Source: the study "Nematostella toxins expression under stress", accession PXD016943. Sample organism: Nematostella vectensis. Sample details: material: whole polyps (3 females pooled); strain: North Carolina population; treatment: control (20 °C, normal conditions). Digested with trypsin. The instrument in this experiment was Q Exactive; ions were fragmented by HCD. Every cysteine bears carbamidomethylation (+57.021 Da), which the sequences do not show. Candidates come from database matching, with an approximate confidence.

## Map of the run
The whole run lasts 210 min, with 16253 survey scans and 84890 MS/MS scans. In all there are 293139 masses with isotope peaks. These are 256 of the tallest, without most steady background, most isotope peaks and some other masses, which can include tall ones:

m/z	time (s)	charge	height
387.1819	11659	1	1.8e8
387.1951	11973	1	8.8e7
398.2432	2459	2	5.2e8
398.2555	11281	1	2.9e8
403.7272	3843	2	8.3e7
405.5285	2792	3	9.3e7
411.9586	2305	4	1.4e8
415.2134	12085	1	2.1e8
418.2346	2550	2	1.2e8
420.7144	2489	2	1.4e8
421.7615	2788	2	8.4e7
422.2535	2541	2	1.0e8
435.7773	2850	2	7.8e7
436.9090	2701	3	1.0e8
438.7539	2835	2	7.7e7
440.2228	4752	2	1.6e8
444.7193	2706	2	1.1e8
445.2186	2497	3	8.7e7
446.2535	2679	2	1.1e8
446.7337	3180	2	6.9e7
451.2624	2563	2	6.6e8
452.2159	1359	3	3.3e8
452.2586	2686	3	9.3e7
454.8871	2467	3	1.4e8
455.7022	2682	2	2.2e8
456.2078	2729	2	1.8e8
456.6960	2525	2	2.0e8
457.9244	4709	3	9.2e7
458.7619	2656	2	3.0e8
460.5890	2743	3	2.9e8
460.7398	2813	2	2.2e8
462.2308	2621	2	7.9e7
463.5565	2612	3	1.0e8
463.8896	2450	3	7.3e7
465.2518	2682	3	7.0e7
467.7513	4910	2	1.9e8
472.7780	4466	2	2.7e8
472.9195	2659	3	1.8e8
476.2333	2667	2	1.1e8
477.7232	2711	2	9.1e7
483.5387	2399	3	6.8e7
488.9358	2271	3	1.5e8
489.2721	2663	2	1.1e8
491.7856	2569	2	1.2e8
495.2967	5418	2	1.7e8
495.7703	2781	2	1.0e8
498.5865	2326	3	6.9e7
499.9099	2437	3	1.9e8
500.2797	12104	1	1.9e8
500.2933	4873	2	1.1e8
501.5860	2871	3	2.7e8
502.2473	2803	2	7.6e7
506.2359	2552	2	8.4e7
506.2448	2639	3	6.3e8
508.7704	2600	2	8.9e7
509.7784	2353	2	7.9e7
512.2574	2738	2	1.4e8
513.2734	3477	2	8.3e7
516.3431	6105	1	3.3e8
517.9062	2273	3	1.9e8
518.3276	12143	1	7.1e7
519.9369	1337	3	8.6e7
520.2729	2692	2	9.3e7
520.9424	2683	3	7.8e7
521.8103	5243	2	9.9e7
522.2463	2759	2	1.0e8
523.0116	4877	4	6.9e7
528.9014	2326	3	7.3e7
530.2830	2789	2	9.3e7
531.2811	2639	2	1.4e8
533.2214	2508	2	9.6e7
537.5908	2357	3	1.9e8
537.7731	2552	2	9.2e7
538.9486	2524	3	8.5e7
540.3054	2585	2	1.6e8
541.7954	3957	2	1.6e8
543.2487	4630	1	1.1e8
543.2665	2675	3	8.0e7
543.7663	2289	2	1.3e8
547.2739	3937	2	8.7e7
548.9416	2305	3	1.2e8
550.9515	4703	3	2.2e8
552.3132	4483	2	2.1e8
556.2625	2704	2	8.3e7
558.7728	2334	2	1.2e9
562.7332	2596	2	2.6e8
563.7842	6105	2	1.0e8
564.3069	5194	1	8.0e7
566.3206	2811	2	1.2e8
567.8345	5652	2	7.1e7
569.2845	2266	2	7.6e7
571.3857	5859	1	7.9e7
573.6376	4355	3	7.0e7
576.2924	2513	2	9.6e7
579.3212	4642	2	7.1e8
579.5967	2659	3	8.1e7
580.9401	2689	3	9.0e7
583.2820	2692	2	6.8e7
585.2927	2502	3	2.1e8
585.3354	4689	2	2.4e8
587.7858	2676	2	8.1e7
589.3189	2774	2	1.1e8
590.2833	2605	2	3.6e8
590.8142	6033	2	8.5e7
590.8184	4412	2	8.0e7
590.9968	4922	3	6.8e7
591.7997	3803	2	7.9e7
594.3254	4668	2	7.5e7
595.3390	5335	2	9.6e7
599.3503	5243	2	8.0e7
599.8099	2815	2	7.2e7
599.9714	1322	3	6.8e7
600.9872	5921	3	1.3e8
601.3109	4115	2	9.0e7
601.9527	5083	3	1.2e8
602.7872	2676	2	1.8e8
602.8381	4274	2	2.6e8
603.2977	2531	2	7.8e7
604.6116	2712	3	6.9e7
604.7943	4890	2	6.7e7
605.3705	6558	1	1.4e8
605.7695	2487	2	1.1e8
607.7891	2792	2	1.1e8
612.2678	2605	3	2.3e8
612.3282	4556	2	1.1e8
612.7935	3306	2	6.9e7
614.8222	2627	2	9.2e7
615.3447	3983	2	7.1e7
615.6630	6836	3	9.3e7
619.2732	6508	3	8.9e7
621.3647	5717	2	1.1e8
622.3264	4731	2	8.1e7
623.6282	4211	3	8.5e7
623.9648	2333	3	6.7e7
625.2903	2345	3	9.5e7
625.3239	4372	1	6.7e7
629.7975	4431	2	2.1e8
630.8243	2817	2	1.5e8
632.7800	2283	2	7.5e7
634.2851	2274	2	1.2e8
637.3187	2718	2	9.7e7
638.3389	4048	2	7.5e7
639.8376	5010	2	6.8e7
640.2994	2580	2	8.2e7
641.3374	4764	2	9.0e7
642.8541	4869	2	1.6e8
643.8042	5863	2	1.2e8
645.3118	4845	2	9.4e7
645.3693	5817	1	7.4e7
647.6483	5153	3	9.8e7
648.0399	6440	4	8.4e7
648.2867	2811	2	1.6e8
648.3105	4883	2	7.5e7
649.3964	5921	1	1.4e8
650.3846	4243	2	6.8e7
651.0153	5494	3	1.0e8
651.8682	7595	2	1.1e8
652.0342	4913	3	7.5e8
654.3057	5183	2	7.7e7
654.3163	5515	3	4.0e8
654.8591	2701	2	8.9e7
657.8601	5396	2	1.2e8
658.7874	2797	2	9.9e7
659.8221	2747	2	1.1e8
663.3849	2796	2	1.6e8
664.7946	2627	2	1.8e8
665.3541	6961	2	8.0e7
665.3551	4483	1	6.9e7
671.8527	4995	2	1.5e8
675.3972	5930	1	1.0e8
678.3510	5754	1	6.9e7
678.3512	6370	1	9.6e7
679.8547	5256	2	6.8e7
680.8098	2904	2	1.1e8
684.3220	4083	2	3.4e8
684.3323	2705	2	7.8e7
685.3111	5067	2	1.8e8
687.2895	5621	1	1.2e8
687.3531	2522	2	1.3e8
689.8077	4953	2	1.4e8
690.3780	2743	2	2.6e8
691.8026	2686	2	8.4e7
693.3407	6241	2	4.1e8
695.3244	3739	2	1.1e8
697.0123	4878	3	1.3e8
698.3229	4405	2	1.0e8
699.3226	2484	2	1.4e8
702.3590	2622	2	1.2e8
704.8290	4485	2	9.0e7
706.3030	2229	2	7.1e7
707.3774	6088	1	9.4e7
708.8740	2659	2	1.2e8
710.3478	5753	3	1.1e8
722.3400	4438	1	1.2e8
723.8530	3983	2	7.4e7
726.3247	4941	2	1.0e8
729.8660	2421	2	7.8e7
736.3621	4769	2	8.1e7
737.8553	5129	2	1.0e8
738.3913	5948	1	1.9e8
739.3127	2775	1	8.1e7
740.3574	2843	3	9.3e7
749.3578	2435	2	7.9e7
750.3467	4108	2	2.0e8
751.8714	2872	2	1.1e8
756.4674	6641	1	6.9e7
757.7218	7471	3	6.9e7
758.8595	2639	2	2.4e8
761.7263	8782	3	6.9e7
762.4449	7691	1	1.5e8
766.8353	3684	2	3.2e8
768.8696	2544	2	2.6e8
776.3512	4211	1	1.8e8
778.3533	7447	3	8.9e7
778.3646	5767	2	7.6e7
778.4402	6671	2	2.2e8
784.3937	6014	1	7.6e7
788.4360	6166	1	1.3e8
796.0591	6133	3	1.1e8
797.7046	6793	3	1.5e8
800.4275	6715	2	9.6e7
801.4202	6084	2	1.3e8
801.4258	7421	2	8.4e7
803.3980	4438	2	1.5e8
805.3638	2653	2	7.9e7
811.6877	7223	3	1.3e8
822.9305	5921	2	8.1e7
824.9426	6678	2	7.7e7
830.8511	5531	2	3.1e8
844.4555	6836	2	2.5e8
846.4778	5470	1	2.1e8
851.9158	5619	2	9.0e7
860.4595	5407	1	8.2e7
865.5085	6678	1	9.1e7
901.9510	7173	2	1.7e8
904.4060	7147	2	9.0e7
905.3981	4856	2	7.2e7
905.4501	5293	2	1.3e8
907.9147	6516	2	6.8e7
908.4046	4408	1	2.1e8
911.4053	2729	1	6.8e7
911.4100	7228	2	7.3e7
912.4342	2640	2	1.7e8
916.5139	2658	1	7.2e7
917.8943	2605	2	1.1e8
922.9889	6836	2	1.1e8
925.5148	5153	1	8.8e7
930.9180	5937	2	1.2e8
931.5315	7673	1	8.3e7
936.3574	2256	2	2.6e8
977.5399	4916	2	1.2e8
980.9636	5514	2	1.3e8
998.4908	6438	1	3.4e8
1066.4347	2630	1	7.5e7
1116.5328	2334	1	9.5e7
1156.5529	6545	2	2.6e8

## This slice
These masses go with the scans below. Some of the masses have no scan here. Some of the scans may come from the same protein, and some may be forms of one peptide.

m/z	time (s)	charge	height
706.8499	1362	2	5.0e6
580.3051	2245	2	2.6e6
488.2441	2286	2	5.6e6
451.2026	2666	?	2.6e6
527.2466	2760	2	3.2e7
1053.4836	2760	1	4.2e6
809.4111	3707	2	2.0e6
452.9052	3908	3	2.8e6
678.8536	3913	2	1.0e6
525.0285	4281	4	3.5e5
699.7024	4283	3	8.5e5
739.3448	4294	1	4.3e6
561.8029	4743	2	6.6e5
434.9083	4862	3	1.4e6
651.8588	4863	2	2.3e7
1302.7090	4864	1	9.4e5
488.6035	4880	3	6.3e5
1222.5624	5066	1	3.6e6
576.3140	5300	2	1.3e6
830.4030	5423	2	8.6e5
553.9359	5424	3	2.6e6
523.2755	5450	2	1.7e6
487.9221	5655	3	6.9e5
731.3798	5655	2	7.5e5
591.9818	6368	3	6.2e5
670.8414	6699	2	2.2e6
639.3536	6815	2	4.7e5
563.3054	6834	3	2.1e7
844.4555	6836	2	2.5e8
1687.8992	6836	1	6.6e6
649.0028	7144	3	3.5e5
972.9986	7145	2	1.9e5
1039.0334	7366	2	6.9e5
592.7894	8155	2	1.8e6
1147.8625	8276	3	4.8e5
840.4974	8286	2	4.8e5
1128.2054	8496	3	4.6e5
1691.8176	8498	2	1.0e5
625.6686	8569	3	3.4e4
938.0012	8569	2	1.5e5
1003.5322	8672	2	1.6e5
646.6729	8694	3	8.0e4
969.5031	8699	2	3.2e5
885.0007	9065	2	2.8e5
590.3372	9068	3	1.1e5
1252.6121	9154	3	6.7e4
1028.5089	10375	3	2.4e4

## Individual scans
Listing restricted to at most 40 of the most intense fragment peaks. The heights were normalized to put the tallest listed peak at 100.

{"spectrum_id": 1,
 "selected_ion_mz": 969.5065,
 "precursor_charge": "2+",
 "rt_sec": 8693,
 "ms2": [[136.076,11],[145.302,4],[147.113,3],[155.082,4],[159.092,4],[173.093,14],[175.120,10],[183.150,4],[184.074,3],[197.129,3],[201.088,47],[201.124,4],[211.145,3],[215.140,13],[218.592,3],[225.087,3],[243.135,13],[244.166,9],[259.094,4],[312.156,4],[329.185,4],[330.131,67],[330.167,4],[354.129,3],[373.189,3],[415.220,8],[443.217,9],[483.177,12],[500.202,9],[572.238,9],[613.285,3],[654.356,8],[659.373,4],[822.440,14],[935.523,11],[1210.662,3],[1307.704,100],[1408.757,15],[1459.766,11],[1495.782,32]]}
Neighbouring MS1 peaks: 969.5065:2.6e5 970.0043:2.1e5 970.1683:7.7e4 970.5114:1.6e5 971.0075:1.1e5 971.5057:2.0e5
Best match: AEEISTPFQLYEELIR, 99%
Protein: DED domain-containing protein (NEMVEDRAFT_v1g216516, A7SRY8)
Ion assignments: 1307.704 y10, 330.131 b3, 201.088 b2, 1495.782 y12, 1408.757 y11, 173.093 a2, 822.440 y6, 215.140 int EI-CO, 243.135 int EI, 935.523 y7, 136.076 imm(Y), 175.120 y1, 443.217 b4, 654.356 y10++, 415.220 a4, 259.094 int EE, 201.124 int IS, 312.156 int EIS-H2O, 330.167 int EIS, 659.373 y5, 613.285 b6-H2O, 1210.662 y9, 373.189 int PFQ

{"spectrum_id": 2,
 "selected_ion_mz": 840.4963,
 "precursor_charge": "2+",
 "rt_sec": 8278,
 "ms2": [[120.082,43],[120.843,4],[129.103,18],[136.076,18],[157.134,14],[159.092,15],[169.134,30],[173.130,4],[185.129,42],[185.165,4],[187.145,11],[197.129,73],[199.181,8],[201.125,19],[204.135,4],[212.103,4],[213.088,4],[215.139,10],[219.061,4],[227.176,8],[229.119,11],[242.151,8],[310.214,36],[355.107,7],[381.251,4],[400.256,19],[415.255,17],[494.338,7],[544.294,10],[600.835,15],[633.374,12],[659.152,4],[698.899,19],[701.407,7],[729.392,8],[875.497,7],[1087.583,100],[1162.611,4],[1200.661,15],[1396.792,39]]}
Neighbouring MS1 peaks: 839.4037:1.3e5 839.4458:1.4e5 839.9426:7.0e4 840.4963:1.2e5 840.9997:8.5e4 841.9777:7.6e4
Best match: ALVPVLPDELPFTLR, 99%
Protein: polyribonucleotide nucleotidyltransferase (NEMVEDRAFT_v1g30443, A7RP27)
Ion assignments: 1087.583 y9, 197.129 int VP, 120.082 imm(F), 185.129 b2, 1396.792 y12, 310.214 int LVP, 169.134 int VP-CO, 698.899 y12++, 1200.661 y10, 600.835 y10++, 157.134 a2, 633.374 y5, 187.145 int TL-CO, 544.294 y9++, 215.139 int TL, 875.497 y7, 381.251 b4, 213.088 int PD

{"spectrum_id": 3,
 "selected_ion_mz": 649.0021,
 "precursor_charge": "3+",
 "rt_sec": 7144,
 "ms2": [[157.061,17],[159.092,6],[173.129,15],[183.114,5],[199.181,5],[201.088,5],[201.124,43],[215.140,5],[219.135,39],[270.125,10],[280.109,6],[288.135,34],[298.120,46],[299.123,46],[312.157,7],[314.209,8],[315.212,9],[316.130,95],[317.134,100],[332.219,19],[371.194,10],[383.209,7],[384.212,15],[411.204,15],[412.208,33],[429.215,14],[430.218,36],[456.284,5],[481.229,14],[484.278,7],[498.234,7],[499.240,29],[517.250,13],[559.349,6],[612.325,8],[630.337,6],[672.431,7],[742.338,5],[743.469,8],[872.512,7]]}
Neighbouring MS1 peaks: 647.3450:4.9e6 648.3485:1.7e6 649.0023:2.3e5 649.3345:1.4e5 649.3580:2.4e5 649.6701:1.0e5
Best match: MAHLSMATTEEAIDALIK, 90%
Protein: RRM domain-containing protein (NEMVEDRAFT_v1g96464, A7RXA3)
Ion assignments: 743.469 y7, 872.512 y8, 672.431 y6, 559.349 y5, 742.338 b7

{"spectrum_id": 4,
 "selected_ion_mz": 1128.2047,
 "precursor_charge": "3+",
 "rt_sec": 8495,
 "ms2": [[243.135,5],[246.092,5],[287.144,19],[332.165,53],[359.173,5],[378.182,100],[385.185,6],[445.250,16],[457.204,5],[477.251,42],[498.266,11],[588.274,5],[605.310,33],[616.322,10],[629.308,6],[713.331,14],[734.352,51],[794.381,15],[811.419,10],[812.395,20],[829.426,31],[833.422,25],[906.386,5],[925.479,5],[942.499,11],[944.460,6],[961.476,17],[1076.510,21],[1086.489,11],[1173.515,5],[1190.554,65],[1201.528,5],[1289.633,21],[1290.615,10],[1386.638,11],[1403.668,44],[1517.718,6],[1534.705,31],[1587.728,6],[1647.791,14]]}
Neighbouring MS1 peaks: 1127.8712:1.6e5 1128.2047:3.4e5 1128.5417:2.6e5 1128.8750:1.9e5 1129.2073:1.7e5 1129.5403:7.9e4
Best match: SLMIGNNVIEDTENGFLMNVNDQVEQVCAK via the M+1 peak, 90% or SLMIGNNVIEDTEN[Deamidated]GFLMNVNDQVEQVCAK, 10%
Protein: Palmitoyl-protein thioesterase 1 (NEMVEDRAFT_v1g187212, A7S9F2)
Ion assignments (first sequence): 378.182 y3, 1190.554 y10, 332.165 b3, 734.352 y6, 1403.668 y12, 477.251 y4, 605.310 y5, 1534.705 y13, 829.426 b8, 833.422 y7, 1076.510 y9, 812.395 b8-NH3, 961.476 y8, 445.250 b4, 713.331 b7-NH3, 1647.791 y14, 1386.638 y12-NH3, 811.419 b8-H2O, 944.460 y8-NH3, 385.185 int GNNV, 1587.728 b15, 1173.515 y10-NH3, 925.479 b9-NH3, 243.135 int IE, 359.173 int LMN, 246.092 int MN, 457.204 int VNDQ

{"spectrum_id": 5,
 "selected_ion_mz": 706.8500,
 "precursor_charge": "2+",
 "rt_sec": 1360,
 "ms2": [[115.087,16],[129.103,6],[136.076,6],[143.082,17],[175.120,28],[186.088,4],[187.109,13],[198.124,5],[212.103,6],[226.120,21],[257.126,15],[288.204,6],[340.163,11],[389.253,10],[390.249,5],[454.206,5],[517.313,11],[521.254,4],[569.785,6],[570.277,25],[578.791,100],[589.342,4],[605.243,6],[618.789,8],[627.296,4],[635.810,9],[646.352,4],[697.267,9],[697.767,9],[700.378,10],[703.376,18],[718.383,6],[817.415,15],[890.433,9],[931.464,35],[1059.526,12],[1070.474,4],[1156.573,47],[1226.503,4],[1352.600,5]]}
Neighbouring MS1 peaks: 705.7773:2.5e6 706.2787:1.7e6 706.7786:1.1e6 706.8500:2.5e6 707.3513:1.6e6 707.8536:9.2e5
Best match: AANPQNNGEQTLR, 99%
Protein: Uncharacterized protein (NEMVEDRAFT_v1g239775, A7RPG7)
Ion assignments: 578.791 y10++, 1156.573 y10, 931.464 y8, 175.120 y1, 570.277 y10-NH3++, 226.120 int PQ, 703.376 y6, 143.082 b2, 115.087 a2, 817.415 y7, 257.126 b3, 1059.526 y9, 340.163 int NPQ, 517.313 y4, 389.253 y3, 635.810 y11++, 212.103 int NP, 569.785 y10-H2O++, 288.204 y2, 198.124 int PQ-CO, 454.206 int NPQN, 627.296 y11-NH3++, 521.254 y9-H2O++, 186.088 int AN, 646.352 y5

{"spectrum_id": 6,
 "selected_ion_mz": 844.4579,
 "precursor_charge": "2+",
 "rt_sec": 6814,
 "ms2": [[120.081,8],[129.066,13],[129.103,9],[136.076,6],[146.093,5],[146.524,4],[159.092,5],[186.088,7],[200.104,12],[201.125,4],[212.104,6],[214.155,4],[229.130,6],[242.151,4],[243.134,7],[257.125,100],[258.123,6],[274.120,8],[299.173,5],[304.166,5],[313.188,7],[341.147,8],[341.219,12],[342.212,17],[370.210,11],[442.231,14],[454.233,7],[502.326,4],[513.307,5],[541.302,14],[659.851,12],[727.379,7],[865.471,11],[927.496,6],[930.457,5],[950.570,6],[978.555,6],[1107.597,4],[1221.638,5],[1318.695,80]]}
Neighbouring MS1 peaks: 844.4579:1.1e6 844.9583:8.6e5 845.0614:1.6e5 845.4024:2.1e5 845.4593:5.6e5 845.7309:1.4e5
Best match: AGQIPNEISFELLEK, 99%
Protein: Uncharacterized protein (NEMVEDRAFT_v1g245736, A7SJR7)
Ion assignments: 257.125 b3, 1318.695 y11, 129.066 b2, 659.851 y11++, 370.210 b4, 865.471 y7, 129.103 y1-H2O, 120.081 imm(F), 341.147 int PNE, 243.134 int EI, 454.233 int IPNE, 186.088 int GQ, 978.555 y8, 229.130 a3, 212.104 int PN, 1221.638 y10, 299.173 int GQI, 201.125 int IS, 214.155 int QI-CO, 242.151 int QI, 1107.597 y9, 502.326 y4

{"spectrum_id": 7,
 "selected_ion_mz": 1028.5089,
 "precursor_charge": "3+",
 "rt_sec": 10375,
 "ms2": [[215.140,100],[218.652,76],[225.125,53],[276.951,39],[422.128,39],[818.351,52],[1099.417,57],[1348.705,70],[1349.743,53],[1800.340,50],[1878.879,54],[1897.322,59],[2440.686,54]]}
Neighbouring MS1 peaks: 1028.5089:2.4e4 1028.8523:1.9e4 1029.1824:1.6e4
Best match: unknown

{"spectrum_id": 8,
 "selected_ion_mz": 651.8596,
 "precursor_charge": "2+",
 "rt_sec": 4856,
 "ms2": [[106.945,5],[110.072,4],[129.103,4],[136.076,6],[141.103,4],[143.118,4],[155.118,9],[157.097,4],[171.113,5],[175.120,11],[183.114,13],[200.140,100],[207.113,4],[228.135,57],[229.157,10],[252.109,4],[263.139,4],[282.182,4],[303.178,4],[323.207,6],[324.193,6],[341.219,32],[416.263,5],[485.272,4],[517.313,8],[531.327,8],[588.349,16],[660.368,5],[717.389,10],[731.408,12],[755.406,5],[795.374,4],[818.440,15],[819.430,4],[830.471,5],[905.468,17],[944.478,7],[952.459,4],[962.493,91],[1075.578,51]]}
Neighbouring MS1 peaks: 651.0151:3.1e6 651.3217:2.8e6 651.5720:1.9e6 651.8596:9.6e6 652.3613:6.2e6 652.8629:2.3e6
Best match: NLLGSTEATLQR, 99%
Protein: Uncharacterized protein (NEMVEDRAFT_v1g239775, A7RPG7)
Ion assignments: 200.140 a2, 962.493 y9, 228.135 b2, 1075.578 y10, 341.219 b3, 905.468 y8, 588.349 y5, 818.440 y7, 175.120 y1, 717.389 y6, 517.313 y4, 944.478 y9-H2O, 324.193 b3-NH3, 323.207 b3-H2O, 171.113 int LG, 416.263 y3, 143.118 int LG-CO, 303.178 y2, 485.272 b5

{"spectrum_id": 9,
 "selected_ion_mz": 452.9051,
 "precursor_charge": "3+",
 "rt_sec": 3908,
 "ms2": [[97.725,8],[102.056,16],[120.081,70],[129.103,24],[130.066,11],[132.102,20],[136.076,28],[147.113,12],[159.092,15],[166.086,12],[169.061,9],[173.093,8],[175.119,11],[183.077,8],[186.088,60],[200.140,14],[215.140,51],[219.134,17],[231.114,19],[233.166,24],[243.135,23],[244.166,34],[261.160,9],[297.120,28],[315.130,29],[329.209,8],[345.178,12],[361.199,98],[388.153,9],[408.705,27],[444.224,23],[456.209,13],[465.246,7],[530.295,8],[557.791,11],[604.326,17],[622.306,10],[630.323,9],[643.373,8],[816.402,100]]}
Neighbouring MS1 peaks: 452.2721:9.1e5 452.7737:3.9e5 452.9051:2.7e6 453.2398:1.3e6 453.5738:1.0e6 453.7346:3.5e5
Best match: LEANIPDKDWR, 99%
Protein: Uncharacterized protein (NEMVEDRAFT_v1g239775, A7RPG7)
Ion assignments: 816.402 y6, 361.199 y2, 186.088 int AN, 215.140 a2, 315.130 int EAN, 297.120 int EAN-H2O, 408.705 y6++, 243.135 b2, 604.326 y4, 102.056 imm(E), 159.092 imm(W), 456.209 int PDKD, 557.791 y9++, 175.119 y1, 622.306 y10++, 465.246 y7++

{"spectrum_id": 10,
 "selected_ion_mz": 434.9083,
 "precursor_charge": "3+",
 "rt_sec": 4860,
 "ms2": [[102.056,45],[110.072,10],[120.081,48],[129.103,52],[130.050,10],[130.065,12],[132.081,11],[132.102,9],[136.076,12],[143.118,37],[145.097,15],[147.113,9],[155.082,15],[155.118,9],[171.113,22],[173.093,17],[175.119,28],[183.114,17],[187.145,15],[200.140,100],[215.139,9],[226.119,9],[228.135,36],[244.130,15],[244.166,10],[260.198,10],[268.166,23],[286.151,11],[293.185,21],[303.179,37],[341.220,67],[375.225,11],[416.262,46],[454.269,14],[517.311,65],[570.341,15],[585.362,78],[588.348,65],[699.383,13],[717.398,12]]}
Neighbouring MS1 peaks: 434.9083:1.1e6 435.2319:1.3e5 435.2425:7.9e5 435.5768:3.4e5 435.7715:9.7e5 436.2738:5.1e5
The same neutral mass as scan 8, in a different charge state and at about the same time. Shared peaks include that scan's b2, b3, y1, y2, y3, y4, y5 and y6.
Best match: NLLGSTEATLQR, 99%
Protein: Uncharacterized protein (NEMVEDRAFT_v1g239775, A7RPG7)
Ion assignments: 200.140 a2, 341.220 b3, 517.311 y4, 588.348 y5, 416.262 y3, 102.056 imm(E), 143.118 int LG-CO, 303.179 y2, 228.135 b2, 175.119 y1, 171.113 int LG, 173.093 int AT, 187.145 int TL-CO, 155.082 int AT-H2O, 145.097 int AT-CO, 570.341 y5-H2O, 699.383 y6-H2O, 717.398 y6, 286.151 y2-NH3, 215.139 int TL

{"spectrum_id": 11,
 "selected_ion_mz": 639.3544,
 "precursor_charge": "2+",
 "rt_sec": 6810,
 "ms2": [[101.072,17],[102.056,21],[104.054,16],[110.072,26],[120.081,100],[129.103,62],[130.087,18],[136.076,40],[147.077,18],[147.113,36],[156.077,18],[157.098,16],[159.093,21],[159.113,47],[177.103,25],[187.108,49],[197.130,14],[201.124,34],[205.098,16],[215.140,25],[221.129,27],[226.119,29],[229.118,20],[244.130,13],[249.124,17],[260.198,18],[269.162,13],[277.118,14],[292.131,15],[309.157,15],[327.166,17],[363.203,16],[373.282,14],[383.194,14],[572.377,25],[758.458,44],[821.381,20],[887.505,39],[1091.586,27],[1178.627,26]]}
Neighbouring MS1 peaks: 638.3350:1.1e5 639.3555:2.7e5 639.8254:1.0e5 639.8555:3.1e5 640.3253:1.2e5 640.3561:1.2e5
Best match: VSGFEWAQIIK, 99%
Protein: FERM domain-containing protein (NEMVEDRAFT_v1g126053, A7SPH7)
Ion assignments: 120.081 imm(F), 129.103 y1-H2O, 187.108 b2, 159.113 a2, 758.458 y6, 887.505 y7, 147.113 y1, 226.119 b3-H2O, 1091.586 y9, 1178.627 y10, 177.103 int GF-CO, 572.377 y5, 159.093 imm(W), 102.056 imm(E), 260.198 y2, 130.087 y1-NH3, 249.124 int FE-CO, 101.072 imm(Q), 205.098 int GF, 292.131 int SGF, 277.118 int FE, 373.282 y3, 244.130 b3

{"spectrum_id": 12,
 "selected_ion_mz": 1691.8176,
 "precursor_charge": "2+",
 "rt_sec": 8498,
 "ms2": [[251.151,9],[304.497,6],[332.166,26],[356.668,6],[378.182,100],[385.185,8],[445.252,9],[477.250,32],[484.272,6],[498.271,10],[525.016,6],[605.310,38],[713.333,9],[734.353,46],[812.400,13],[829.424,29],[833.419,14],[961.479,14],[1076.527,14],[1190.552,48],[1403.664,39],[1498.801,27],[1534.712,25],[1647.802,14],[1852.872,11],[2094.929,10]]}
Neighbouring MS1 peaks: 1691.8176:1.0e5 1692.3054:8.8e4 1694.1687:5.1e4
Best match: SLMIGNNVIEDTENGFLMNVNDQVEQVCAK via the M+1 peak, 70% or SLMIGNNVIEDTEN[Deamidated]GFLMNVNDQVEQVCAK, 15%
Protein: Palmitoyl-protein thioesterase 1 (NEMVEDRAFT_v1g187212, A7S9F2)
Ion assignments (first sequence): 378.182 y3, 1190.552 y10, 734.353 y6, 1403.664 y12, 605.310 y5, 477.250 y4, 829.424 b8, 332.166 b3, 1534.712 y13, 961.479 y8, 1647.802 y14, 833.419 y7, 812.400 b8-NH3, 445.252 b4, 713.333 b7-NH3, 385.185 int GNNV

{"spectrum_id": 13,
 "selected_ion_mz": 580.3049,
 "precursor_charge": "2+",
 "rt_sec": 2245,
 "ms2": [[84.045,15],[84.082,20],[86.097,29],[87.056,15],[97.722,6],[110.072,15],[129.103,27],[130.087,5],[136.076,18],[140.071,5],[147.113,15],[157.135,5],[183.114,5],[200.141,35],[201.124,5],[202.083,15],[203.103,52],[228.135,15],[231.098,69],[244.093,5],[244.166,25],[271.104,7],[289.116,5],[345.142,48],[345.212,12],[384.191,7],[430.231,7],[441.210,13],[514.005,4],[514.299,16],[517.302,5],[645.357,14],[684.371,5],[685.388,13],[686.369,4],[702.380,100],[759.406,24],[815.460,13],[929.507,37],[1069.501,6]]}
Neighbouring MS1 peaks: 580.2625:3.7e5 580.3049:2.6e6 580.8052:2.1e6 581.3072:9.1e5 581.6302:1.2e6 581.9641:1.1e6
Best match: TENIGGATATPK, 99%
Protein: Uncharacterized protein (NEMVEDRAFT_v1g245736, A7SJR7)
Ion assignments: 702.380 y8, 231.098 b2, 203.103 a2, 345.142 b3, 929.507 y10, 200.141 int NI-CO, 86.097 imm(L/I), 129.103 y1-H2O, 244.166 y2, 84.082 imm(K-NH3), 84.045 imm(E-H2O), 228.135 int NI, 87.056 imm(N), 147.113 y1, 645.357 y7, 815.460 y9, 345.212 y3, 130.087 y1-NH3, 684.371 y8-H2O, 517.302 y5, 244.093 int EN

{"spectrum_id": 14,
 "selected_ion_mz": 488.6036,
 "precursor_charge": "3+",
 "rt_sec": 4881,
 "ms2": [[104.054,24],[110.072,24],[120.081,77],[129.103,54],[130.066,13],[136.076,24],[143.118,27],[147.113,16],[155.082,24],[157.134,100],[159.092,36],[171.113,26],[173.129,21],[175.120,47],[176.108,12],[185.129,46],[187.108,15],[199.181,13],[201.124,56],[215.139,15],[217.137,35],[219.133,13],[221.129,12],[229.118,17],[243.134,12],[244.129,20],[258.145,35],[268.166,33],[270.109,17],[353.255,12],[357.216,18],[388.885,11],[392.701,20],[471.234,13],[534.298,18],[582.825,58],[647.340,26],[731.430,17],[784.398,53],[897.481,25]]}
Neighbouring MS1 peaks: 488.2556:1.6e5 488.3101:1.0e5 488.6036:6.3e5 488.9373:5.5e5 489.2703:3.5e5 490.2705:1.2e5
Best match: ALDPGLIHEEITR, 99%
Protein: FERM domain-containing protein (NEMVEDRAFT_v1g126053, A7SPH7)
Ion assignments: 157.134 a2, 582.825 y10++, 784.398 y6, 175.120 y1, 185.129 b2, 268.166 int PGL, 647.340 y5, 897.481 y7, 110.072 imm(H), 392.701 y6++, 534.298 y9++, 270.109 int DPG, 388.885 y10+++

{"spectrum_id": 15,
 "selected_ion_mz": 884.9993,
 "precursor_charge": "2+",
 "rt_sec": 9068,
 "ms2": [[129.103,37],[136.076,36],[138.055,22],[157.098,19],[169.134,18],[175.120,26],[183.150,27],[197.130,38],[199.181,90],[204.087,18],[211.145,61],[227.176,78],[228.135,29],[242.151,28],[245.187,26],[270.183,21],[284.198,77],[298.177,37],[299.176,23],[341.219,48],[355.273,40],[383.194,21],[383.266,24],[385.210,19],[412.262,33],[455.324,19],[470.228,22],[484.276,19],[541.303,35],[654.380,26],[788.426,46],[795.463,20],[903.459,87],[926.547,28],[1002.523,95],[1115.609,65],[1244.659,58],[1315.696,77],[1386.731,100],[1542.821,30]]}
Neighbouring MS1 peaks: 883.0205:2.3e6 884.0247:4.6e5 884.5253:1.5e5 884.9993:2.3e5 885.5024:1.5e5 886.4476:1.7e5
Best match: LIGVAAELVDSLENAVR, 99%
Protein: LisH domain-containing protein ARMC9 (NEMVEDRAFT_v1g101157, A7S1S2)
Ion assignments: 1386.731 y13, 1002.523 y9, 199.181 a2, 903.459 y8, 227.176 b2, 1315.696 y12, 284.198 b3, 1115.609 y10, 1244.659 y11, 341.219 int IGVA, 788.426 y7, 355.273 a4, 129.103 int GV-CO, 1542.821 y15, 228.135 int GVA, 242.151 int VAA, 175.120 y1, 654.380 b7, 383.266 b4, 270.183 int IGV, 157.098 int GV, 385.210 int AAEL

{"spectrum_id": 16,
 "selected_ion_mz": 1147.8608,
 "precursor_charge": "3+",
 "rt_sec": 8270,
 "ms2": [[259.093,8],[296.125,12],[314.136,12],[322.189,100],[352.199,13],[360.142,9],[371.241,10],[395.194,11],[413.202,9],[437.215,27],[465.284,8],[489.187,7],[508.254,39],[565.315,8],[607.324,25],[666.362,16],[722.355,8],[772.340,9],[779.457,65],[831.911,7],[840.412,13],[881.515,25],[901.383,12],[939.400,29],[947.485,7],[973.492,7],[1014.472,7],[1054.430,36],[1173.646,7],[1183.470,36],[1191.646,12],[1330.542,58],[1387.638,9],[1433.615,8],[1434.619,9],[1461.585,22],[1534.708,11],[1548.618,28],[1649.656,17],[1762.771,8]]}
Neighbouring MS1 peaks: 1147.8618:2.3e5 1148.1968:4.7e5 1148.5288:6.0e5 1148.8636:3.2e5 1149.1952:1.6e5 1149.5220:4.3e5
Best match: TLHLSNIPESVTEEELTSMFEDCGDVADFR, 99%
Protein: RRM domain-containing protein (NEMVEDRAFT_v1g96464, A7RXA3)
Ion assignments: 322.189 y2, 1330.542 y11, 508.254 y4, 1054.430 y9, 1183.470 y10, 939.400 y8, 1548.618 y13, 437.215 y3, 607.324 y5, 1461.585 y12, 1649.656 y14, 666.362 b6, 840.412 b15++, 352.199 b3, 314.136 int PES, 1191.646 b11, 296.125 int PES-H2O, 413.202 int PESV, 360.142 int TEE, 465.284 b4, 722.355 y6, 1762.771 y15, 259.093 int EE, 489.187 int TEEE, 1173.646 b11-H2O, 947.485 b17++, 831.911 b15-NH3++

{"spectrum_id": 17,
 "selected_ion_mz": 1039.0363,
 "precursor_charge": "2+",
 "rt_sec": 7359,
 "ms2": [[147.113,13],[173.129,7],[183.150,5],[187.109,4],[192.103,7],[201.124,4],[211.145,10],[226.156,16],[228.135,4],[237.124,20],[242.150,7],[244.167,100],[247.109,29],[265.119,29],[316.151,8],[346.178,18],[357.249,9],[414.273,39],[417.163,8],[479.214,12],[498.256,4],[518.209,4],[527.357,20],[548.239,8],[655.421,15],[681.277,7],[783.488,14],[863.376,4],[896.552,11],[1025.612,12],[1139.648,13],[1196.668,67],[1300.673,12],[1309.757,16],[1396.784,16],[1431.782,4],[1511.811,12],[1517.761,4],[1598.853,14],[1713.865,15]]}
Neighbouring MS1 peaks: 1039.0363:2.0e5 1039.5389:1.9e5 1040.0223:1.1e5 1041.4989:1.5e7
Best match: YTVDSDSLGNELQQLGLPK, 99%
Protein: COMM domain-containing protein (NEMVEDRAFT_v1g158694, A7RHE2)
Ion assignments: 244.167 y2, 1196.668 y11, 414.273 y4, 247.109 b2-H2O, 265.119 b2, 237.124 a2, 527.357 y5, 346.178 b3-H2O, 1396.784 y13, 1309.757 y12, 226.156 y2-H2O, 1713.865 y16, 655.421 y6, 1598.853 y15, 147.113 y1, 1139.648 y10, 479.214 b4, 1511.811 y14, 1025.612 y9, 896.552 y8, 211.145 int LP, 357.249 y3, 417.163 int VDSD, 316.151 int TVD, 548.239 b5-H2O, 242.150 int LQ, 681.277 b6, 173.129 int TV-CO, 183.150 int LP-CO, 201.124 int TV, 863.376 b8-H2O

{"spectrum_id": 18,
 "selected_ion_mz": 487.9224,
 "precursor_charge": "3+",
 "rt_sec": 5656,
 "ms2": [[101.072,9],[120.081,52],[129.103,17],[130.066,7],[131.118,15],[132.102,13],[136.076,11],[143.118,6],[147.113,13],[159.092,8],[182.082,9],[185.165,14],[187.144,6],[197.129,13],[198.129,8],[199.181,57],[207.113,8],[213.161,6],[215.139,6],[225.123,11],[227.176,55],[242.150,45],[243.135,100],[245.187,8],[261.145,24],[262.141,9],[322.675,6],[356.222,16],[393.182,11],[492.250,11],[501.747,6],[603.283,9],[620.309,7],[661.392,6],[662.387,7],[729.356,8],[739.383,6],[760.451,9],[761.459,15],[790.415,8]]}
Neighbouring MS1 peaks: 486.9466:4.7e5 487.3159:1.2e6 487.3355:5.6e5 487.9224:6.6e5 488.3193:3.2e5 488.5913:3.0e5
Best match: KEDWLGLQVMDK, 90%
Protein: Palmitoyl-protein thioesterase 1 (NEMVEDRAFT_v1g187212, A7S9F2)
Ion assignments: 129.103 y1-H2O, 147.113 y1, 492.250 y4, 393.182 y3, 101.072 imm(Q), 262.141 y2, 603.283 y5-NH3, 729.356 b6, 159.092 imm(W), 790.415 y7, 620.309 y5

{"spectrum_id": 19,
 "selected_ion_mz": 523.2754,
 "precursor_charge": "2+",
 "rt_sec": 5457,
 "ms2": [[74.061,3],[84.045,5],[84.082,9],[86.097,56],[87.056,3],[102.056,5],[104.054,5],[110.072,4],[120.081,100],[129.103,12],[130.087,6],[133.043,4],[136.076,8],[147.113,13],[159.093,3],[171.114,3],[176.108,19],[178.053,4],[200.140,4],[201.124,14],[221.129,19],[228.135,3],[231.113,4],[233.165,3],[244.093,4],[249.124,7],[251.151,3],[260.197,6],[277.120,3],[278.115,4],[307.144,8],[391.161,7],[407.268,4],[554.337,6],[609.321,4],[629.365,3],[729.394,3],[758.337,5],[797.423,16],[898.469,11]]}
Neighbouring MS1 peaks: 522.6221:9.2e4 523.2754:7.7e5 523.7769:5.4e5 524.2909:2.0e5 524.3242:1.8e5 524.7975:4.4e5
Best match: FTNEFFIK, 99%
Protein: Palmitoyl-protein thioesterase 1 (NEMVEDRAFT_v1g187212, A7S9F2)
Ion assignments: 120.081 imm(F), 86.097 imm(L/I), 221.129 a2, 797.423 y6, 147.113 y1, 129.103 y1-H2O, 898.469 y7, 84.082 imm(K-NH3), 249.124 b2, 391.161 int NEF, 554.337 y4, 130.087 y1-NH3, 260.197 y2, 102.056 imm(E), 84.045 imm(E-H2O), 407.268 y3, 244.093 int NE, 231.113 b2-H2O, 74.061 imm(T), 277.120 int EF, 87.056 imm(N)

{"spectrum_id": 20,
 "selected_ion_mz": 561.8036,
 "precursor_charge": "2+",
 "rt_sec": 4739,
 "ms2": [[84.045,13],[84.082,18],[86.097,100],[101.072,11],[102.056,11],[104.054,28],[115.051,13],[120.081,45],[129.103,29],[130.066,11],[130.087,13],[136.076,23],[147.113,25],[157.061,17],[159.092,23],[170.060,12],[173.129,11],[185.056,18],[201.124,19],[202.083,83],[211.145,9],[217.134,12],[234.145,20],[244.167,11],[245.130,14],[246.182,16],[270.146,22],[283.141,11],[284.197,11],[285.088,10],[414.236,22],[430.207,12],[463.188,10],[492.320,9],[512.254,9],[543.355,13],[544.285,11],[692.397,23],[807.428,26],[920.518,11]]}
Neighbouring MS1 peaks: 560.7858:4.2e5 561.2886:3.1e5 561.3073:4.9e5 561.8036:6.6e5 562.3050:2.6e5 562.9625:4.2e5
Best match: SNLDAEFVVK via the M+1 peak, 99%
Protein: FERM domain-containing protein (NEMVEDRAFT_v1g126053, A7SPH7)
Ion assignments: 86.097 imm(L/I), 202.083 b2, 120.081 imm(F), 129.103 y1-H2O, 807.428 y7, 147.113 y1, 692.397 y6, 84.082 imm(K-NH3), 185.056 b2-NH3, 246.182 y2, 130.087 y1-NH3, 84.045 imm(E-H2O), 102.056 imm(E), 920.518 y8, 492.320 y4

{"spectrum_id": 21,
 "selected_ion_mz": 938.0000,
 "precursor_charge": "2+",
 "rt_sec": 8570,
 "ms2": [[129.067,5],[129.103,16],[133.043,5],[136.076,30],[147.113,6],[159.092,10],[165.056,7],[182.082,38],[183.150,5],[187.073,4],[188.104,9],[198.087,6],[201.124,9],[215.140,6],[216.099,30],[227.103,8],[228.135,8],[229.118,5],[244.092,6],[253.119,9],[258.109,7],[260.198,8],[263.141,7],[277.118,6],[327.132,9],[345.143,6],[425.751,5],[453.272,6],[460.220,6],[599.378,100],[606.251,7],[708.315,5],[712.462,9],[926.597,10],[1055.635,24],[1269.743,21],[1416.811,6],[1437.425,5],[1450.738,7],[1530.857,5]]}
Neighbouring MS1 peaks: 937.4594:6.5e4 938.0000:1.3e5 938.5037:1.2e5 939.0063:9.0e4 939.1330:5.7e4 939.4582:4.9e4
Best match: NTENFDVETLIPEILK, 99%
Protein: Mitochondria-eating protein (NEMVEDRAFT_v1g196536, A7RFS0)
Ion assignments: 599.378 y5, 216.099 b2, 1055.635 y9, 1269.743 y11, 129.103 y1-H2O, 926.597 y8, 712.462 y6, 201.124 int VE-CO, 327.132 b3-H2O, 188.104 a2, 260.198 y2, 227.103 int PE, 606.251 b5, 345.143 b3, 198.087 b2-H2O, 1416.811 y12, 453.272 int LIPE, 147.113 y1, 215.140 int TL, 244.092 int EN, 1530.857 y13, 229.118 int VE

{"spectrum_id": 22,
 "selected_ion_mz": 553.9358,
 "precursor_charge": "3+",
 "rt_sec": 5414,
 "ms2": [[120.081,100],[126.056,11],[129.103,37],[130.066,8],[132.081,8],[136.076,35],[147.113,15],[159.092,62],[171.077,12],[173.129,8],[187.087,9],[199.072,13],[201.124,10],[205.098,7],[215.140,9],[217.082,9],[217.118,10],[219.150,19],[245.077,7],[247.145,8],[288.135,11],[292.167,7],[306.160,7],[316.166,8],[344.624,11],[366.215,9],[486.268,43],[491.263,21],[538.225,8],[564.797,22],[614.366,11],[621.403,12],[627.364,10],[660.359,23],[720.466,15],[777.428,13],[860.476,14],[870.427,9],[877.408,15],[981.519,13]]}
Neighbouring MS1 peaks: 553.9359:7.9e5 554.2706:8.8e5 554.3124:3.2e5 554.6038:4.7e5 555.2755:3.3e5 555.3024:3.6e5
Best match: ESEWFGFYKPGQGK, 99%
Protein: Palmitoyl-protein thioesterase 1 (NEMVEDRAFT_v1g187212, A7S9F2)
Ion assignments: 120.081 imm(F), 159.092 imm(W), 486.268 y5, 129.103 y1-H2O, 136.076 imm(Y), 564.797 y10++, 491.263 y9++, 147.113 y1, 199.072 b2-H2O, 981.519 y9, 777.428 y7, 614.366 y6, 217.082 b2, 205.098 int FG, 292.167 int YK

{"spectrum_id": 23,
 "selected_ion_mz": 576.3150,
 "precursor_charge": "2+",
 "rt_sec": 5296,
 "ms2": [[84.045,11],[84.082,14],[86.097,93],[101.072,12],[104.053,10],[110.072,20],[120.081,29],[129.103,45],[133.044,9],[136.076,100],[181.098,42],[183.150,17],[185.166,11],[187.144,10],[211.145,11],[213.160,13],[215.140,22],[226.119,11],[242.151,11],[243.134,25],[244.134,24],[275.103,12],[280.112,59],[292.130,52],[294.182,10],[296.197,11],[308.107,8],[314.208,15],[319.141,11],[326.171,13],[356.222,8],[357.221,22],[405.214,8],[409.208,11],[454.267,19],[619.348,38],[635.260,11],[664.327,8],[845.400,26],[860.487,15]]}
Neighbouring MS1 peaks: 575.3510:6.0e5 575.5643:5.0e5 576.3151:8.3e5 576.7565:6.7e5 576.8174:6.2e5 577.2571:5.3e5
Best match: YQLQPIDKF, 99%
Protein: Uncharacterized protein (NEMVEDRAFT_v1g245736, A7SJR7)
Ion assignments: 136.076 imm(Y), 86.097 imm(L/I), 292.130 b2, 619.348 y5, 120.081 imm(F), 454.267 int PIDK, 183.150 int PI-CO, 860.487 y7, 84.082 imm(K-NH3), 326.171 int PID, 101.072 imm(Q), 275.103 b2-NH3, 211.145 int PI, 226.119 int QP, 84.045 imm(Q-NH3), 409.208 y3, 242.151 int QL, 294.182 y2, 405.214 b3

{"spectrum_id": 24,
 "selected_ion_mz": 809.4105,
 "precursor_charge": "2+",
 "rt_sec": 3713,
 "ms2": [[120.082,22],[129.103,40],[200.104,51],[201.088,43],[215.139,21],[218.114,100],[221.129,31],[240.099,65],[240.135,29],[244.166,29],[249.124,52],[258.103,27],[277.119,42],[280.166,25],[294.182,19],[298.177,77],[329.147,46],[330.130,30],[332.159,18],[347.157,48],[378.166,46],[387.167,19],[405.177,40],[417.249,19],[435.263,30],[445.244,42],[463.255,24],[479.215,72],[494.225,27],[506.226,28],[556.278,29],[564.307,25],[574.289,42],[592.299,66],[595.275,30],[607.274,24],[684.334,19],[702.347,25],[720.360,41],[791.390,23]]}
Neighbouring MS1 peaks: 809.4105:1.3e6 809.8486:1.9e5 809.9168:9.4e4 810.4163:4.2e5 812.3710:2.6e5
Best match: no confident match

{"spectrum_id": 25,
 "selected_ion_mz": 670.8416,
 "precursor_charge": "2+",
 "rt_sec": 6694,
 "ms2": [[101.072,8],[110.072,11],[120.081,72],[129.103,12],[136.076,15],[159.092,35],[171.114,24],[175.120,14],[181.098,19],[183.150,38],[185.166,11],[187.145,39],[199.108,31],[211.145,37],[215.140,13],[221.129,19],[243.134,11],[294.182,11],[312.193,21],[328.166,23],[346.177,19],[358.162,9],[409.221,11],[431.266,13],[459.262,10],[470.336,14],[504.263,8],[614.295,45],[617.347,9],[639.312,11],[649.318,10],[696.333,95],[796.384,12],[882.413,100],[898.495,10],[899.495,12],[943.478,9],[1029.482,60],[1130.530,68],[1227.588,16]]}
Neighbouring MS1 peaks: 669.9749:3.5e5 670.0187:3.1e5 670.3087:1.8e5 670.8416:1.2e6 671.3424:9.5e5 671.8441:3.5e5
Best match: LPTFWGTEFSR, 99%
Protein: Uncharacterized protein (NEMVEDRAFT_v1g239775, A7RPG7)
Ion assignments: 882.413 y7, 696.333 y6, 120.081 imm(F), 1130.530 y9, 1029.482 y8, 614.295 y10++, 183.150 a2, 211.145 b2, 159.092 imm(W), 199.108 int PT, 171.114 int PT-CO, 328.166 int PTF-H2O, 312.193 b3, 346.177 int PTF, 181.098 int PT-H2O, 1227.588 y10, 175.120 y1, 431.266 a4, 409.221 y3, 294.182 b3-H2O, 639.312 y5, 459.262 b4

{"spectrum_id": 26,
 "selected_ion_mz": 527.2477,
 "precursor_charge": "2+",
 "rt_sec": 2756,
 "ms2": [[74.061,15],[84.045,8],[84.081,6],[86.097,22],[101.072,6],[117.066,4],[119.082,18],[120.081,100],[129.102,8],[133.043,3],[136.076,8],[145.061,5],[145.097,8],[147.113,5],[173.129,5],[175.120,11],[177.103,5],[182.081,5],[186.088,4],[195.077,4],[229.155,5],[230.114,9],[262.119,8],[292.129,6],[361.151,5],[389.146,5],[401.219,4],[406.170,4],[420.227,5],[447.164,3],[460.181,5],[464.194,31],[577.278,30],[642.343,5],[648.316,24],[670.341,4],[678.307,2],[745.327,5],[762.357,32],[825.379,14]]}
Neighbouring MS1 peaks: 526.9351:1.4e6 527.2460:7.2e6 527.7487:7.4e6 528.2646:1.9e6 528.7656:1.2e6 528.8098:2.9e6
Best match: SGFNAICER, 99%
Protein: Uncharacterized protein (NEMVEDRAFT_v1g239775, A7RPG7)
Ion assignments: 120.081 imm(F), 762.357 y6, 464.194 y3, 577.278 y4, 648.316 y5, 86.097 imm(L/I), 175.120 y1, 84.045 imm(E-H2O), 262.119 int FN, 292.129 b3, 145.061 b2, 745.327 y6-NH3, 389.146 b4-NH3, 460.181 b5-NH3, 117.066 a2, 186.088 int NA, 406.170 b4, 133.043 imm(C(cam)), 447.164 y3-NH3

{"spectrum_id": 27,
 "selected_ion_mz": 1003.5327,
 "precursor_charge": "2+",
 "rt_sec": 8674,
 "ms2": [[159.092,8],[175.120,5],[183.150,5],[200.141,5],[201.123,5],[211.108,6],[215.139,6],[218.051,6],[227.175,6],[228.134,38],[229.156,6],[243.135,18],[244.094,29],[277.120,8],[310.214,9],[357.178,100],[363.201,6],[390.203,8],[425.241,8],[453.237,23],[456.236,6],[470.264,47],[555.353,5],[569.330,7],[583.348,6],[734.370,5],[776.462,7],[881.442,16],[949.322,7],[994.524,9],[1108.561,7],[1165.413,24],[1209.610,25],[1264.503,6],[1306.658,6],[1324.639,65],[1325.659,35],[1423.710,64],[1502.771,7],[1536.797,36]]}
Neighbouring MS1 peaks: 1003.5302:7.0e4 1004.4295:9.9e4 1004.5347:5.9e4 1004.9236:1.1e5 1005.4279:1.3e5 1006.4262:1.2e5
Best match: INELLVDTNIFEELTSR, 99%
Protein: polyribonucleotide nucleotidyltransferase (NEMVEDRAFT_v1g30443, A7RP27)
Ion assignments: 357.178 b3, 1324.639 y11, 1423.710 y12, 470.264 b4, 228.134 b2, 1536.797 y13, 244.094 int NE, 1209.610 y10, 453.237 b4-NH3, 243.135 int EL, 881.442 y7, 994.524 y8, 277.120 int FE, 390.203 int IFE, 1108.561 y9, 215.139 int LT, 227.175 int LL, 583.348 b5, 363.201 y3, 211.108 b2-NH3, 734.370 y6, 175.120 y1, 555.353 a5, 200.141 a2

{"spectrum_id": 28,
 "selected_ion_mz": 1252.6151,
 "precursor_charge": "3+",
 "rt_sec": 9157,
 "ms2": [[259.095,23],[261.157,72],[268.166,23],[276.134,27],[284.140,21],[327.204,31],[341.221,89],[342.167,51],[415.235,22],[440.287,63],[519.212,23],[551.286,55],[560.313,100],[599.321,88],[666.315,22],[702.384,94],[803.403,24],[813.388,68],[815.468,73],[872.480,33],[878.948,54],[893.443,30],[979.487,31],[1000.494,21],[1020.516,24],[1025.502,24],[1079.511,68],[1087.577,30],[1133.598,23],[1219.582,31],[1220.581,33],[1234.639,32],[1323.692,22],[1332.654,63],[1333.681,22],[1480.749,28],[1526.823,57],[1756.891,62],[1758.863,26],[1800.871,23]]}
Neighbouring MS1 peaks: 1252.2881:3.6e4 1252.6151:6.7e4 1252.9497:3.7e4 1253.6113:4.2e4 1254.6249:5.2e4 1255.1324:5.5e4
Best match: IFGLRDECVEIFQ[Deamidated]DQFPDSGPGLIEQAFNAVNK via the M+1 peak, 25% or IFGLRDECVEIFQDQ[Deamidated]FPDSGPGLIEQAFNAVNK via the M+1 peak, 20% or IFGLRDECVEIFQDQFPDSGPGLIEQAFNAVNK via the M+2 peak, 15%
Protein: polyribonucleotide nucleotidyltransferase (NEMVEDRAFT_v1g30443, A7RP27), if the peptide is right
Ion assignments (first sequence): 261.157 b2, 1332.654 b11, 1756.891 y17, 878.948 y17++, 1220.581 b10 iso1, 1219.582 b10, 1020.516 y9, 268.166 int PGL, 1133.598 y10

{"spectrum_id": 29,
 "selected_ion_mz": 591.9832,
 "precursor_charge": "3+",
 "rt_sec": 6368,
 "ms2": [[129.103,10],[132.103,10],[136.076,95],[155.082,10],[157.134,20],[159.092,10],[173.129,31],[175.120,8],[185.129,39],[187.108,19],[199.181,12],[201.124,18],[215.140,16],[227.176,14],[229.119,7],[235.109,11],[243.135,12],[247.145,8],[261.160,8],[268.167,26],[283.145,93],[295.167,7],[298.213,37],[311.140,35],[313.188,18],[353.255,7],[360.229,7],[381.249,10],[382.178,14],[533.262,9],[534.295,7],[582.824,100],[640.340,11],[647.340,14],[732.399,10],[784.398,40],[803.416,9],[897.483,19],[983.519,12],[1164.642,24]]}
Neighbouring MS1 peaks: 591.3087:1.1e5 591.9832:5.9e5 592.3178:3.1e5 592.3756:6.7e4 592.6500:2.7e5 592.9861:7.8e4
Compared with scan 14, this peptide measures about 310.14 Da heavier. The peaks in common include that scan's y1, y5, y6, y7, y9++ and y10++.
Best match: FYALDPGLIHEEITR, 99%
Protein: FERM domain-containing protein (NEMVEDRAFT_v1g126053, A7SPH7)
Ion assignments: 582.824 y10++, 136.076 imm(Y), 283.145 a2, 784.398 y6, 185.129 int AL, 311.140 b2, 268.167 int PGL, 1164.642 y10, 157.134 int AL-CO, 897.483 y7, 201.124 int LD-CO, 215.140 int IT, 227.176 int LI, 647.340 y5, 382.178 b3, 199.181 int LI-CO, 243.135 int EI, 640.340 y11++, 235.109 int YA, 732.399 y13++, 381.249 int PGLI, 155.082 int PG, 175.120 y1, 229.119 int LD, 534.295 y9++

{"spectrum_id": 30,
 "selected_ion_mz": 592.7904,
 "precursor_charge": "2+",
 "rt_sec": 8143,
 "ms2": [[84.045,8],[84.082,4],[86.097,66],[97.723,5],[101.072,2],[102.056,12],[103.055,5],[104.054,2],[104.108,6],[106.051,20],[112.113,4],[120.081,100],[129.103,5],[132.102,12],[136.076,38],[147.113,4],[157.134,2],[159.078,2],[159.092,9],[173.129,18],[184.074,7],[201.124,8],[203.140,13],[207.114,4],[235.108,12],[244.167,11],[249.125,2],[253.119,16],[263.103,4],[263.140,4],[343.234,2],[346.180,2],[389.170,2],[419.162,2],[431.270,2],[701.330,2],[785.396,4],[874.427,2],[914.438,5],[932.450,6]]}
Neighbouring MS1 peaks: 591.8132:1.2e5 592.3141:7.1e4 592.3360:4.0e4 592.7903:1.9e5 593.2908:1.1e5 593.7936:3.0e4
Best match: LPTFWGTEFS, 45%
Protein: Uncharacterized protein (NEMVEDRAFT_v1g239775, A7RPG7), if the peptide is right
Ion assignments: 120.081 imm(F), 86.097 imm(L/I), 106.051 y1, 253.119 y2, 235.108 y2-H2O, 102.056 imm(E), 159.092 imm(W), 84.045 imm(E-H2O), 932.450 b8, 914.438 b8-H2O, 785.396 b7-H2O, 159.078 int GT, 249.125 int TF

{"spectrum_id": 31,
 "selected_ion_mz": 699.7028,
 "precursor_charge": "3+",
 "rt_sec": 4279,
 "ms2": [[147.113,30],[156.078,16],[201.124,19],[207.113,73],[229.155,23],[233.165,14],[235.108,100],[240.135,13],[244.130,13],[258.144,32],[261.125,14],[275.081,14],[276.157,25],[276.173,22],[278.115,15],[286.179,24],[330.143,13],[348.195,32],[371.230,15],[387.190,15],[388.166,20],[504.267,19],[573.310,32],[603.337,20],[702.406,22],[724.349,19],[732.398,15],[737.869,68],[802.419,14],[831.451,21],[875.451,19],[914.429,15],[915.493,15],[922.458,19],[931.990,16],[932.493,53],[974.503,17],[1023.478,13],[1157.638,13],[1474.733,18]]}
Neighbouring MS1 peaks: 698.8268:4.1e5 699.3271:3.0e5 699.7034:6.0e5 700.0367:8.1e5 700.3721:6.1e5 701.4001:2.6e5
Best match: YAIFKPSDDKTEVVVEEK, 99%
Protein: ADF-H domain-containing protein (NEMVEDRAFT_v1g204136, A7RYT0)
Ion assignments: 235.108 b2, 207.113 a2, 737.869 y13++, 932.493 y8, 258.144 y2-H2O, 348.195 b3, 147.113 y1, 276.157 y2, 276.173 int FK, 702.406 y6, 831.451 y7, 603.337 y5, 875.451 y15++, 504.267 y4, 1474.733 y13, 931.990 y16++, 387.190 y3-H2O, 244.130 int DK

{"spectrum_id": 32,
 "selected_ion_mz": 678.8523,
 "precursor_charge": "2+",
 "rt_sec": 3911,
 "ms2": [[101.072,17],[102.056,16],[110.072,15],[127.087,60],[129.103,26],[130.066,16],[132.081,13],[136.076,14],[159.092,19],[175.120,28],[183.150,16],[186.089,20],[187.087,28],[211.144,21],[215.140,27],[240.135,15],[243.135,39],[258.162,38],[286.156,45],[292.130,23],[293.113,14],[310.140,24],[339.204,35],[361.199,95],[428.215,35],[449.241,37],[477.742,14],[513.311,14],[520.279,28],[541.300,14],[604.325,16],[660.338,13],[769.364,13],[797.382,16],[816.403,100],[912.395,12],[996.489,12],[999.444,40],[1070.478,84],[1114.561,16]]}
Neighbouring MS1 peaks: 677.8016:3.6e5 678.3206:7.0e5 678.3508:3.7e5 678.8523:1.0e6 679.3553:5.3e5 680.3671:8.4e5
The same neutral mass as scan 9, at another charge and at about the same time. The peaks in common include scan 9's b2, y1, y2, y4 and y6.
Best match: LEANIPDKDWR, 99%
Protein: Uncharacterized protein (NEMVEDRAFT_v1g239775, A7RPG7)
Ion assignments: 816.403 y6, 361.199 y2, 243.135 b2, 428.215 b4, 175.120 y1, 215.140 a2, 159.092 imm(W), 102.056 imm(E), 1114.561 y9, 604.325 y4, 541.300 b5

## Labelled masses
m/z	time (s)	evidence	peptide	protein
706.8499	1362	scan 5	AANPQNNGEQTLR	Uncharacterized protein (A7RPG7)
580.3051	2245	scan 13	TENIGGATATPK	Uncharacterized protein (A7SJR7)
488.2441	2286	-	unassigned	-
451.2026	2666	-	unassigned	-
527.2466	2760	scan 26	SGFNAICER	Uncharacterized protein (A7RPG7)
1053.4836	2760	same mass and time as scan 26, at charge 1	SGFNAICER	Uncharacterized protein (A7RPG7)
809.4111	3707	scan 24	unassigned	-
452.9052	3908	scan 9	LEANIPDKDWR	Uncharacterized protein (A7RPG7)
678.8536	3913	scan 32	LEANIPDKDWR	Uncharacterized protein (A7RPG7)
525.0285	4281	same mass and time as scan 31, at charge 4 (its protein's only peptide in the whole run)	YAIFKPSDDKTEVVVEEK	ADF-H domain-containing protein (A7RYT0) (rests on one peptide)
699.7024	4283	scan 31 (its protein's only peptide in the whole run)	YAIFKPSDDKTEVVVEEK	ADF-H domain-containing protein (A7RYT0) (rests on one peptide)
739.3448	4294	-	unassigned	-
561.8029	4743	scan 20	SNLDAEFVVK via the M+1 peak	FERM domain-containing protein (A7SPH7)
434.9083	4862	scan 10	NLLGSTEATLQR	Uncharacterized protein (A7RPG7)
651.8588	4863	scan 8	NLLGSTEATLQR	Uncharacterized protein (A7RPG7)
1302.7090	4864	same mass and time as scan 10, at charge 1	NLLGSTEATLQR	Uncharacterized protein (A7RPG7)
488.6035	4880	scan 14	ALDPGLIHEEITR	FERM domain-containing protein (A7SPH7)
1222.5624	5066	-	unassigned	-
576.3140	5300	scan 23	YQLQPIDKF	Uncharacterized protein (A7SJR7)
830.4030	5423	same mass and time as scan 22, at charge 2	ESEWFGFYKPGQGK	Palmitoyl-protein thioesterase 1 (A7S9F2)
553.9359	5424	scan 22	ESEWFGFYKPGQGK	Palmitoyl-protein thioesterase 1 (A7S9F2)
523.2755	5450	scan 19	FTNEFFIK	Palmitoyl-protein thioesterase 1 (A7S9F2)
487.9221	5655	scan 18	KEDWLGLQVMDK	Palmitoyl-protein thioesterase 1 (A7S9F2)
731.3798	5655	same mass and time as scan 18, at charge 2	KEDWLGLQVMDK	Palmitoyl-protein thioesterase 1 (A7S9F2)
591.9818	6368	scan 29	FYALDPGLIHEEITR	FERM domain-containing protein (A7SPH7)
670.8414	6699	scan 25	LPTFWGTEFSR	Uncharacterized protein (A7RPG7)
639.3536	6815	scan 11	VSGFEWAQIIK	FERM domain-containing protein (A7SPH7)
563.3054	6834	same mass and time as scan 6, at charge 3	AGQIPNEISFELLEK	Uncharacterized protein (A7SJR7)
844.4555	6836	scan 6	AGQIPNEISFELLEK	Uncharacterized protein (A7SJR7)
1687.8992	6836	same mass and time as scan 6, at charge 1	AGQIPNEISFELLEK	Uncharacterized protein (A7SJR7)
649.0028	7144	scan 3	MAHLSMATTEEAIDALIK	RRM domain-containing protein (A7RXA3)
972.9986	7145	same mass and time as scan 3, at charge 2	MAHLSMATTEEAIDALIK	RRM domain-containing protein (A7RXA3)
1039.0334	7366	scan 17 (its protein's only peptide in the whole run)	YTVDSDSLGNELQQLGLPK	COMM domain-containing protein (A7RHE2) (rests on one peptide)
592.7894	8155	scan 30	LPTFWGTEFS (only a guess)	Uncharacterized protein (A7RPG7), if the peptide is right
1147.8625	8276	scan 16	TLHLSNIPESVTEEELTSMFEDCGDVADFR	RRM domain-containing protein (A7RXA3)
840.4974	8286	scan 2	ALVPVLPDELPFTLR	polyribonucleotide nucleotidyltransferase (A7RP27)
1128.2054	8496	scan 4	SLMIGNNVIEDTENGFLMNVNDQVEQVCAK via the M+1 peak	Palmitoyl-protein thioesterase 1 (A7S9F2)
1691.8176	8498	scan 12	SLMIGNNVIEDTENGFLMNVNDQVEQVCAK via the M+1 peak (uncertain)	Palmitoyl-protein thioesterase 1 (A7S9F2)
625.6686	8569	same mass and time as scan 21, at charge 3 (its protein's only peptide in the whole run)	NTENFDVETLIPEILK	Mitochondria-eating protein (A7RFS0) (rests on one peptide)
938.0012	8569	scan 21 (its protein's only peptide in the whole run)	NTENFDVETLIPEILK	Mitochondria-eating protein (A7RFS0) (rests on one peptide)
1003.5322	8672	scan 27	INELLVDTNIFEELTSR	polyribonucleotide nucleotidyltransferase (A7RP27)
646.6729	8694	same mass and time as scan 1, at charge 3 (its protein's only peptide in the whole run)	AEEISTPFQLYEELIR	DED domain-containing protein (A7SRY8) (rests on one peptide)
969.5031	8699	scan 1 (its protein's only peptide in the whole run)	AEEISTPFQLYEELIR	DED domain-containing protein (A7SRY8) (rests on one peptide)
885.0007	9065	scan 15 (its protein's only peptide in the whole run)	LIGVAAELVDSLENAVR	LisH domain-containing protein ARMC9 (A7S1S2) (rests on one peptide)
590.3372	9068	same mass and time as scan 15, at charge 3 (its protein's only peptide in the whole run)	LIGVAAELVDSLENAVR	LisH domain-containing protein ARMC9 (A7S1S2) (rests on one peptide)
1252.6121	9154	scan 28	IFGLRDECVEIFQ[Deamidated]DQFPDSGPGLIEQAFNAVNK via the M+1 peak (only a guess)	polyribonucleotide nucleotidyltransferase (A7RP27), if the peptide is right
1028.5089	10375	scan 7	unassigned	-

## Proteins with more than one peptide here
- Scans 2 and 27: 2 peptides of polyribonucleotide nucleotidyltransferase (NEMVEDRAFT_v1g30443, A7RP27). These scans cover residues 405-419 and 615-631 of its 710 residues. Scan 28 may belong here too.
- Scans 3 and 16: 2 peptides of RRM domain-containing protein (NEMVEDRAFT_v1g96464, A7RXA3). These scans cover residues 395-424 and 432-449 of its 470 residues.
- Scans 4, 12, 18, 19 and 22: 4 peptides of Palmitoyl-protein thioesterase 1 (NEMVEDRAFT_v1g187212, A7S9F2). These scans cover residues 29-58, 200-213, 225-236 and 252-259 of its 266 residues.
- Scans 5, 8, 9, 10, 25, 26 and 32: 5 peptides of Uncharacterized protein (NEMVEDRAFT_v1g239775, A7RPG7). These scans cover residues 32-44, 109-119, 155-177 and 182-190 of its 260 residues. Scan 30 may belong here too.
- Scans 6, 13 and 23: 3 peptides of Uncharacterized protein (NEMVEDRAFT_v1g245736, A7SJR7). These scans cover residues 50-70 and 80-94 of its 161 residues.
- Scans 11, 14, 20 and 29: 4 peptides of FERM domain-containing protein (NEMVEDRAFT_v1g126053, A7SPH7). These scans cover residues 8-17, 94-108 and 235-245 of its 291 residues.